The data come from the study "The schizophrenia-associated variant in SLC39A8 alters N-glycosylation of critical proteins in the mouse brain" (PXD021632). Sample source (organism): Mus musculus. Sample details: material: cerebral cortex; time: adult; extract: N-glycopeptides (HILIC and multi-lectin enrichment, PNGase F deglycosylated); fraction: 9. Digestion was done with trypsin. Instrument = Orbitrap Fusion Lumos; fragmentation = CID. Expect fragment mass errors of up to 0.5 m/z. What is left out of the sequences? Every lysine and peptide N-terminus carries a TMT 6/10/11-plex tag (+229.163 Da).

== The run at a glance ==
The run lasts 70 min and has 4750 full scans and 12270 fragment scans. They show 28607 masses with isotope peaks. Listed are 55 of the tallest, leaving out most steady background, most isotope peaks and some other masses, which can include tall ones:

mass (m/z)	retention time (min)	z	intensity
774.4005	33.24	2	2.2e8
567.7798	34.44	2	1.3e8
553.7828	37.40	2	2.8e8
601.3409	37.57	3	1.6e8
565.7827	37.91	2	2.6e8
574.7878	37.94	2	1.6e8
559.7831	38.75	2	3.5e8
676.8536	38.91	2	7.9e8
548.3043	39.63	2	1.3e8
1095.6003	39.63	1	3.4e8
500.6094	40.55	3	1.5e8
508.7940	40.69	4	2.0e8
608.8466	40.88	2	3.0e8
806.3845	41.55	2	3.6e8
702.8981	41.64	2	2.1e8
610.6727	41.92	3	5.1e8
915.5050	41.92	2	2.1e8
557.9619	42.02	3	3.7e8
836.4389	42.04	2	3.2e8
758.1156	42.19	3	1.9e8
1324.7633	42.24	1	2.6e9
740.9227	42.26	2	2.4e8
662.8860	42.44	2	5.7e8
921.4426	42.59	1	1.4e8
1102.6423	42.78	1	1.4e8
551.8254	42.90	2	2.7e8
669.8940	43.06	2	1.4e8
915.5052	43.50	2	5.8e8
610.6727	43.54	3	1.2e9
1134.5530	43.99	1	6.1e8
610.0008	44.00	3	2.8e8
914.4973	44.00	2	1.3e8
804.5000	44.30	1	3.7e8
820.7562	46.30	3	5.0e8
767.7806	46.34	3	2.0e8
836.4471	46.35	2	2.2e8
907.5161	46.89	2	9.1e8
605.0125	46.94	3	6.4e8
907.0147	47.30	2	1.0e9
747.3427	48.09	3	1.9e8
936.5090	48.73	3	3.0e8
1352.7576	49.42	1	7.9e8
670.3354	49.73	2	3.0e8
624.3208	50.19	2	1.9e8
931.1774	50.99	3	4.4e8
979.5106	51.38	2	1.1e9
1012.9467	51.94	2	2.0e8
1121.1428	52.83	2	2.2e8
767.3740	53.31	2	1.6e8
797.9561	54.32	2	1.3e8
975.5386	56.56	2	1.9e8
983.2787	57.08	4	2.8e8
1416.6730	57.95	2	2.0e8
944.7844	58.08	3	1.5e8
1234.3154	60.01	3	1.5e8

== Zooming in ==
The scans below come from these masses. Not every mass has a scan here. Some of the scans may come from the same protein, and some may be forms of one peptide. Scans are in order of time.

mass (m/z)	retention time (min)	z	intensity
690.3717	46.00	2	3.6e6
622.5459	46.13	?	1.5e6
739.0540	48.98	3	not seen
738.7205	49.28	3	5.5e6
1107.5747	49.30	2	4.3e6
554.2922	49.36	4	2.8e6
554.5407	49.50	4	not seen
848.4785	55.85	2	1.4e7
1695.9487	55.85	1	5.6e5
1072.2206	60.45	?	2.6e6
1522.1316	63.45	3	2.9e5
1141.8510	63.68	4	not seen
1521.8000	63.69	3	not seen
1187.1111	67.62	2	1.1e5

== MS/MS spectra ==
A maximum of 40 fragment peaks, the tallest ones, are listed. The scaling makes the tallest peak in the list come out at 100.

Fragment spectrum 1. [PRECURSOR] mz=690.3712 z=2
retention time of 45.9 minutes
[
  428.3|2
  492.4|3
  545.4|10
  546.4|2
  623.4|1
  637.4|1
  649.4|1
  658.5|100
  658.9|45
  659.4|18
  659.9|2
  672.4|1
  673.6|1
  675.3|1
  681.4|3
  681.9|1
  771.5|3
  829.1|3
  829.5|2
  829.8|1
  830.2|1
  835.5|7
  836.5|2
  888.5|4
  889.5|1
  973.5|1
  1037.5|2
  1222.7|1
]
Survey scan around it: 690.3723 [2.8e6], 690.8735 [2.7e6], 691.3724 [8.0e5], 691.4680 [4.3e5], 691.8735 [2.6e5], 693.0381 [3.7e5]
Potential peptides:
* LSN[Deamidated]LTEGM[Oxidation]LR (45%)
From: Protein phosphatase 1 regulatory subunit 29 (Elfn2, Q68FM6), if the peptide is right
Peak labels: 492.4 y4, 545.4 b3, 546.4 b3 13C, 658.5 b4, 681.4 precursor-H2O^2, 835.5 y7, 836.5 y7 13C, 888.5 b6, 889.5 b6 13C

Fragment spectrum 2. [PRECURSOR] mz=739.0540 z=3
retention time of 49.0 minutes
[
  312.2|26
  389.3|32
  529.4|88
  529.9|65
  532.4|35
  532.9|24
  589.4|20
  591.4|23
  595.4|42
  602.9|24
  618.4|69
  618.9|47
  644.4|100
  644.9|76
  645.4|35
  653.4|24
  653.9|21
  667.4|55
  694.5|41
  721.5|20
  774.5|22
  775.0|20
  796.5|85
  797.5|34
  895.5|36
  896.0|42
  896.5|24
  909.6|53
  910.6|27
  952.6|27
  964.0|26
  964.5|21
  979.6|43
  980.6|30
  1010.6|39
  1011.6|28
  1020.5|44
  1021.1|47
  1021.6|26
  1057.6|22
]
Potential peptides:
* VEHVTFN[Deamidated]FTLENQIHR isolated at M+1 (90%)
From: Synaptic vesicle glycoprotein 2A (Sv2a, Q9JIS5)
Peak labels: 312.2 y2, 529.4 b7^2, 595.4 b3, 602.9 b8^2, 653.4 b9^2, 667.4 y5, 694.5 b4, 774.5 b11^2, 796.5 y6, 797.5 y6 13C, 895.5 b13^2, 909.6 y7, 910.6 y7 13C, 1010.6 y8, 1011.6 y8 13C, 1020.5 b15^2, 1057.6 b7

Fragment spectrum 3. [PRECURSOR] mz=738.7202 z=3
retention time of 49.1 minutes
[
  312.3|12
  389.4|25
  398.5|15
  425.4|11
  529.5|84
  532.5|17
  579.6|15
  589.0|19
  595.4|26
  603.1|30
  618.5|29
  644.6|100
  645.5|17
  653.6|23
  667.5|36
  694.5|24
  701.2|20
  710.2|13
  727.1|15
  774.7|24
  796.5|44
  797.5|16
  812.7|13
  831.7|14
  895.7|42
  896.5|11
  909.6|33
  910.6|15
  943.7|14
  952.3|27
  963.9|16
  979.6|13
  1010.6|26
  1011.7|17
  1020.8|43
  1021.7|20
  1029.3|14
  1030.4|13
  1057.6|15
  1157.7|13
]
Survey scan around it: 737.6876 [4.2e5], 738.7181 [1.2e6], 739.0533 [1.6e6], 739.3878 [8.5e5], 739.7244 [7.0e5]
Potential peptides:
* VEHVTFN[Deamidated]FTLENQIHR (98%)
From: Synaptic vesicle glycoprotein 2A (Sv2a, Q9JIS5)
Peak labels: 312.3 y2, 398.5 b5^2, 425.4 y3, 529.5 b7^2, 579.6 y9^2, 595.4 b3, 603.1 b8^2, 644.6 b9-H2O^2, 653.6 b9^2, 667.5 y5, 694.5 b4, 710.2 b10^2, 774.7 b11^2, 796.5 y6, 797.5 y6 13C, 831.7 b12^2, 895.7 b13^2, 909.6 y7, 910.6 y7 13C, 943.7 y15^2, 952.3 b14^2, 1010.6 y8, 1011.7 y8 13C, 1020.8 b15^2, 1057.6 b7, 1157.7 y9

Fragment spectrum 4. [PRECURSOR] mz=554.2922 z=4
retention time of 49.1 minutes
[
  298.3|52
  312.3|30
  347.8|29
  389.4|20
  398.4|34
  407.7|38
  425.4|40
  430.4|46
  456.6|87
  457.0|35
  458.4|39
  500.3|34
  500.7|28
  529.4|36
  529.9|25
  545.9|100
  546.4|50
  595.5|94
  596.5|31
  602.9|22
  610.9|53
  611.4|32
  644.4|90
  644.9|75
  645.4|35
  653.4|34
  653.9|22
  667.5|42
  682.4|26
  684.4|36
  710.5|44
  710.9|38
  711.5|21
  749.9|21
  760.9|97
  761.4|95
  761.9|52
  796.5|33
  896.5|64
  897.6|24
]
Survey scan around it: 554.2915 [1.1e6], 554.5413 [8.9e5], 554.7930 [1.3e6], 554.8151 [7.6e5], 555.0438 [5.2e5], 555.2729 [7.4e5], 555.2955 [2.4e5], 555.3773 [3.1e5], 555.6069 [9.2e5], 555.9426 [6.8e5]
Same neutral mass as scan 3, in a different charge state and at about the same time. The peaks in common include scan 3's b5^2, b7^2, b8^2, b9^2, y2, y3, y5 and y6.
Potential peptides:
* VEHVTFN[Deamidated]FTLENQIHR (95%)
From: Synaptic vesicle glycoprotein 2A (Sv2a, Q9JIS5)
Peak labels: 298.3 b3^2, 312.3 y2, 347.8 b4^2, 398.4 b5^2, 425.4 y3, 430.4 a2, 458.4 b2, 529.4 b7^2, 595.5 b3, 596.5 b3 13C, 602.9 b8^2, 653.4 b9^2, 667.5 y5, 760.9 y12^2, 796.5 y6

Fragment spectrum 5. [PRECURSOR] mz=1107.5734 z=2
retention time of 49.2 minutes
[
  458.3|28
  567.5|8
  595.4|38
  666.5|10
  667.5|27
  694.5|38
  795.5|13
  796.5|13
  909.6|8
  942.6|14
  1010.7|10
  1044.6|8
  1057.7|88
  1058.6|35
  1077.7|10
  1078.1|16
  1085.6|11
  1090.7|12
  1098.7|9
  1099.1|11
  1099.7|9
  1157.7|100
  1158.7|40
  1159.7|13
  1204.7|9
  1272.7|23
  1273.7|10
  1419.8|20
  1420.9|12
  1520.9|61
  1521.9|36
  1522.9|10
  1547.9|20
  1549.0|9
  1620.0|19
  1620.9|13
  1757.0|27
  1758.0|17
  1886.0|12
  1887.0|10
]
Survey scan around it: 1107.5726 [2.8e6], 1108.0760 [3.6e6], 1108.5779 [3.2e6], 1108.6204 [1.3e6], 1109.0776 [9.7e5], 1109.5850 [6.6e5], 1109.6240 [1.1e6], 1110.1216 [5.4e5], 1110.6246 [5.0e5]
Same neutral mass as scan 3, at another charge and at about the same time. The peaks in common include that scan's b3, b4, b7, y5, y6, y7, y8 and y9.
Potential peptides:
* VEHVTFN[Deamidated]FTLENQIHR (99%)
From: Synaptic vesicle glycoprotein 2A (Sv2a, Q9JIS5)
Peak labels: 458.3 b2, 567.5 a3, 595.4 b3, 666.5 a4, 667.5 y5, 694.5 b4, 795.5 b5, 796.5 y6, 909.6 y7, 942.6 b6, 1010.7 y8, 1057.7 b7, 1058.6 b7 13C, 1098.7 precursor-H2O^2, 1157.7 y9, 1158.7 y9 13C, 1204.7 b8, 1272.7 y10, 1273.7 y10 13C, 1419.8 y11, 1420.9 y11 13C, 1520.9 y12, 1521.9 y12 13C, 1547.9 b11, 1549.0 b11 13C, 1620.0 y13, 1620.9 y13 13C, 1757.0 y14, 1758.0 y14 13C, 1886.0 y15, 1887.0 y15 13C

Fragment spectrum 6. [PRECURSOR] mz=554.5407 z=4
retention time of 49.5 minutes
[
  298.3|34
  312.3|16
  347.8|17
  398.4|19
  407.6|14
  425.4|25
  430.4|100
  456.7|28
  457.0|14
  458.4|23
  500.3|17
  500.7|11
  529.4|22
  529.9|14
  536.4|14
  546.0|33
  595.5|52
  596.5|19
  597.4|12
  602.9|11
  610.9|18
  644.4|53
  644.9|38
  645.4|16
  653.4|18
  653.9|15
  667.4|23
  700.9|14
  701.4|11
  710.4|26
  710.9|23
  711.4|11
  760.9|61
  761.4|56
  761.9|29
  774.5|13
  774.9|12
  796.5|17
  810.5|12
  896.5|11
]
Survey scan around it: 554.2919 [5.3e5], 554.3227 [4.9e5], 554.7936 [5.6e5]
Potential peptides:
* VEHVTFN[Deamidated]FTLENQIHR isolated at M+1 (90%)
From: Synaptic vesicle glycoprotein 2A (Sv2a, Q9JIS5)
Peak labels: 298.3 b3^2, 312.3 y2, 347.8 b4^2, 398.4 b5^2, 425.4 y3, 430.4 a2, 458.4 b2, 529.4 b7^2, 536.4 y4-NH3, 595.5 b3, 596.5 b3 13C, 602.9 b8^2, 644.4 b9-H2O^2, 653.4 b9^2, 667.4 y5, 760.9 y12^2, 774.5 b11^2, 796.5 y6, 810.5 y13^2

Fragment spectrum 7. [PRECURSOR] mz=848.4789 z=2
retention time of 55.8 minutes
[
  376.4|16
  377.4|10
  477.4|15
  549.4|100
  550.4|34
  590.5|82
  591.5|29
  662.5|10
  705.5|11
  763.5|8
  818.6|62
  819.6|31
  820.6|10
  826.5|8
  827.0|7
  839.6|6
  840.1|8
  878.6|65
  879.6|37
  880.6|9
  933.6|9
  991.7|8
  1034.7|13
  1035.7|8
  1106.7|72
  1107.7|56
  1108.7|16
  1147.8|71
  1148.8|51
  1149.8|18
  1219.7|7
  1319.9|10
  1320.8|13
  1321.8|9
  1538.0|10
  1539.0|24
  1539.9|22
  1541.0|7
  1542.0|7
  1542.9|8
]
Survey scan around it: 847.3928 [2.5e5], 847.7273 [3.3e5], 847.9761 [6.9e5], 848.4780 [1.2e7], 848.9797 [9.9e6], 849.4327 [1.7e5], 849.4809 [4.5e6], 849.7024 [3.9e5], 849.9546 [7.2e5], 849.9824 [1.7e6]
Potential peptides:
* FGN[Deamidated]LTDLN[Deamidated]LTK (98%)
From: Protein phosphatase 1 regulatory subunit 29 (Elfn2, Q68FM6)
Peak labels: 376.4 y1, 377.4 b1, 477.4 y2, 549.4 b3, 550.4 b3 13C, 590.5 y3, 591.5 y3 13C, 662.5 b4, 705.5 y4, 763.5 b5, 818.6 y5, 819.6 y5 13C, 839.6 precursor-H2O^2, 878.6 b6, 879.6 b6 13C, 933.6 y6, 991.7 b7, 1034.7 y7, 1035.7 y7 13C, 1106.7 b8, 1107.7 b8 13C, 1147.8 y8, 1148.8 y8 13C, 1219.7 b9, 1319.9 y10, 1320.8 b10, 1321.8 b10 13C

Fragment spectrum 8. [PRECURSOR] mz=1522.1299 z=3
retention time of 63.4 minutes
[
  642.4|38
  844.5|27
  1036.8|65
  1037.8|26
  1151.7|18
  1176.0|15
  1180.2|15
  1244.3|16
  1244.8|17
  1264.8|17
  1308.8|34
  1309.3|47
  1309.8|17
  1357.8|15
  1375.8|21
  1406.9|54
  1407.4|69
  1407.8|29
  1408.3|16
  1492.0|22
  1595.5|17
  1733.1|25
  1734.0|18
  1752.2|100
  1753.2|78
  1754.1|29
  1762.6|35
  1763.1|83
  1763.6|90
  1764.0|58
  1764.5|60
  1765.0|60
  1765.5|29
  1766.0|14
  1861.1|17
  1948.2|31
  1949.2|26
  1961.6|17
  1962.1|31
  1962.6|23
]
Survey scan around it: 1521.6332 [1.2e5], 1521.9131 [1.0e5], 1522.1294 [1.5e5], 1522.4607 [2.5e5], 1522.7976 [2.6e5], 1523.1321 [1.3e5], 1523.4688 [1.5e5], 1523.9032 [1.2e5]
Potential peptides:
* APEDSN[Deamidated]TTVTEKPTLGQEEEPVPYGGILDASLELFK isolated at M+1 (45%)
* APEDSN[Deamidated]TTVTEKPTLGQ[Deamidated]EEEPVPYGGILDASLELFK (35%)
* APEDSNTTVTEKPTLGQ[Deamidated]EEEPVPYGGILDASLELFK isolated at M+1 (5%)
From: Transient receptor potential cation channel subfamily V member 2 (Trpv2, Q9WTR1)
Peak labels under the best match: 642.4 b4, 844.5 b6, 1036.8 y7, 1037.8 y7 13C, 1151.7 y8, 1244.3 b19^2, 1264.8 y9, 1308.8 b20^2, 1375.8 b11, 1406.9 b22^2, 1492.0 y12, 1733.1 b12, 1752.2 y14, 1753.2 y14 13C, 1948.2 y16, 1949.2 y16 13C, 1961.6 y32^2

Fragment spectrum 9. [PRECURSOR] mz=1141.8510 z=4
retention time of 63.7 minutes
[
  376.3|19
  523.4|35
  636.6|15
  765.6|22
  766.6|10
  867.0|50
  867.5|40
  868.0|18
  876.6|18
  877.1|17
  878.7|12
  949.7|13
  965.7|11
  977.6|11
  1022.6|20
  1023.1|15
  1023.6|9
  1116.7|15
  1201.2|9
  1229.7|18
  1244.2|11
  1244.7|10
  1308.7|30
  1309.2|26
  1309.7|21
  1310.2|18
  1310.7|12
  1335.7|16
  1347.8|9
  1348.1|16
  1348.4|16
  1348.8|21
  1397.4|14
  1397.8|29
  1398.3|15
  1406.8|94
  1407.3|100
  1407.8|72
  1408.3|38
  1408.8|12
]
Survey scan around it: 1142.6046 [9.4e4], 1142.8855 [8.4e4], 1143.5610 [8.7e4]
Potential peptides:
* APEDSN[Deamidated]TTVTEKPTLGQEEEPVPYGGILDASLELFK isolated at M+1 (85%)
From: Transient receptor potential cation channel subfamily V member 2 (Trpv2, Q9WTR1)
Peak labels: 376.3 y1, 523.4 y2, 636.6 y3, 765.6 y4, 766.6 y4 13C, 867.0 b12^2, 876.6 y14^2, 878.7 y5, 965.7 y6, 1022.6 b15^2, 1244.2 b19^2, 1348.4 b21-H2O^2, 1397.8 b22-H2O^2, 1406.8 b22^2

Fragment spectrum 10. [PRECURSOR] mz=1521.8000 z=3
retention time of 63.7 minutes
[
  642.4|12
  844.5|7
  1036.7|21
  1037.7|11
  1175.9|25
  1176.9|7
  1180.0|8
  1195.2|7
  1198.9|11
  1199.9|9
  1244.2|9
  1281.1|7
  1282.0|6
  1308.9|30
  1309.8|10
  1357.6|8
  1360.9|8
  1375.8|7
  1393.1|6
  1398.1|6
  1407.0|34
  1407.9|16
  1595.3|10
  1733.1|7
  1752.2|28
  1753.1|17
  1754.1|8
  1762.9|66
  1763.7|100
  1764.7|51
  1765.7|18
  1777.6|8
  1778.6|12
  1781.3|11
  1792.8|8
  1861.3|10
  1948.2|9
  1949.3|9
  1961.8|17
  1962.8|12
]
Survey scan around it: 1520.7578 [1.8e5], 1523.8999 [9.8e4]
Potential peptides:
* APEDSN[Deamidated]TTVTEKPTLGQEEEPVPYGGILDASLELFK (70%)
* APEDSNTTVTEKPTLGQ[Deamidated]EEEPVPYGGILDASLELFK (10%)
From: Transient receptor potential cation channel subfamily V member 2 (Trpv2, Q9WTR1), if the peptide is right
Peak labels under the best match: 642.4 b4, 844.5 b6, 1036.7 y7, 1037.7 y7 13C, 1180.0 b18^2, 1244.2 b19^2, 1308.9 b20^2, 1357.6 b21^2 or b11-H2O, 1360.9 y10-NH3, 1375.8 b11, 1407.0 b22^2, 1595.3 y25^2, 1733.1 b12, 1752.2 y14, 1753.1 y14 13C, 1948.2 y16, 1949.3 y16 13C, 1961.8 y32^2

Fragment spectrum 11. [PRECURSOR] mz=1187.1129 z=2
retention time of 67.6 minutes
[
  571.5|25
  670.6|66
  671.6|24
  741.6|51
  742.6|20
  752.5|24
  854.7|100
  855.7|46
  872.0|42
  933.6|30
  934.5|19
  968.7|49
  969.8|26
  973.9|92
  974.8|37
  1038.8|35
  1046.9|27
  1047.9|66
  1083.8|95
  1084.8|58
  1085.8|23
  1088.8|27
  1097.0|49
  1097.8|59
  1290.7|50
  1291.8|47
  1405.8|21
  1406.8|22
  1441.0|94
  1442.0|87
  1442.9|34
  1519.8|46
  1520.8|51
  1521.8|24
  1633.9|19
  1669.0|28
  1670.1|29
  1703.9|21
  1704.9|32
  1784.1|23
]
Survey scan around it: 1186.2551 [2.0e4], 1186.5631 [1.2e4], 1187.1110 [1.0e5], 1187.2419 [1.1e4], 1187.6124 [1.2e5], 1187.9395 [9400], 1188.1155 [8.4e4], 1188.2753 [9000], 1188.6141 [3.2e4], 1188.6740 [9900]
Potential peptides:
* VEIVAINDPFIDLNYM[Oxidation]VY (99%)
From: Glyceraldehyde-3-phosphate dehydrogenase (Gapdh, P16858)
Peak labels: 571.5 b3, 670.6 b4, 671.6 b4 13C, 741.6 b5, 742.6 b5 13C, 854.7 b6, 855.7 b6 13C, 933.6 y7, 934.5 y7 13C, 968.7 b7, 969.8 b7 13C, 1083.8 b8, 1084.8 b8 13C, 1290.7 y10, 1291.8 y10 13C, 1405.8 y11, 1406.8 y11 13C, 1441.0 b11, 1442.0 b11 13C, 1519.8 y12, 1520.8 y12 13C, 1669.0 b13, 1670.1 b13 13C, 1703.9 y14

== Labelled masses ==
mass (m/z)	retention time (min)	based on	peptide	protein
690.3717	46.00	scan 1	LSN[Deamidated]LTEGM[Oxidation]LR (only a guess)	Elfn2, if the peptide is right
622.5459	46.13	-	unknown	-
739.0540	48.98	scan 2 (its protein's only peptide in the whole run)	VEHVTFN[Deamidated]FTLENQIHR isolated at M+1	Sv2a (rests on one peptide)
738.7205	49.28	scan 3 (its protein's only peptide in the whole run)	VEHVTFN[Deamidated]FTLENQIHR	Sv2a (rests on one peptide)
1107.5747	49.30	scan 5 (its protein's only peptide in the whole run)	VEHVTFN[Deamidated]FTLENQIHR	Sv2a (rests on one peptide)
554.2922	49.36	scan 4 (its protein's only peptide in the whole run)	VEHVTFN[Deamidated]FTLENQIHR	Sv2a (rests on one peptide)
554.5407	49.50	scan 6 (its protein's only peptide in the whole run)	VEHVTFN[Deamidated]FTLENQIHR isolated at M+1	Sv2a (rests on one peptide)
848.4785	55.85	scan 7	FGN[Deamidated]LTDLN[Deamidated]LTK	Elfn2
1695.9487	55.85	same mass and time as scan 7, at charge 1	FGN[Deamidated]LTDLN[Deamidated]LTK	Elfn2
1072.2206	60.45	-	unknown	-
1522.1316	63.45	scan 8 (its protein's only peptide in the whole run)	APEDSN[Deamidated]TTVTEKPTLGQEEEPVPYGGILDASLELFK isolated at M+1 (uncertain)	Trpv2 (rests on one peptide)
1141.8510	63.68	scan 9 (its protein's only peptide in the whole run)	APEDSN[Deamidated]TTVTEKPTLGQEEEPVPYGGILDASLELFK isolated at M+1	Trpv2 (rests on one peptide)
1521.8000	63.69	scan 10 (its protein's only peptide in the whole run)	APEDSN[Deamidated]TTVTEKPTLGQEEEPVPYGGILDASLELFK (uncertain)	Trpv2, if the peptide is right (rests on one peptide)
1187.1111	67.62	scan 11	VEIVAINDPFIDLNYM[Oxidation]VY	Gapdh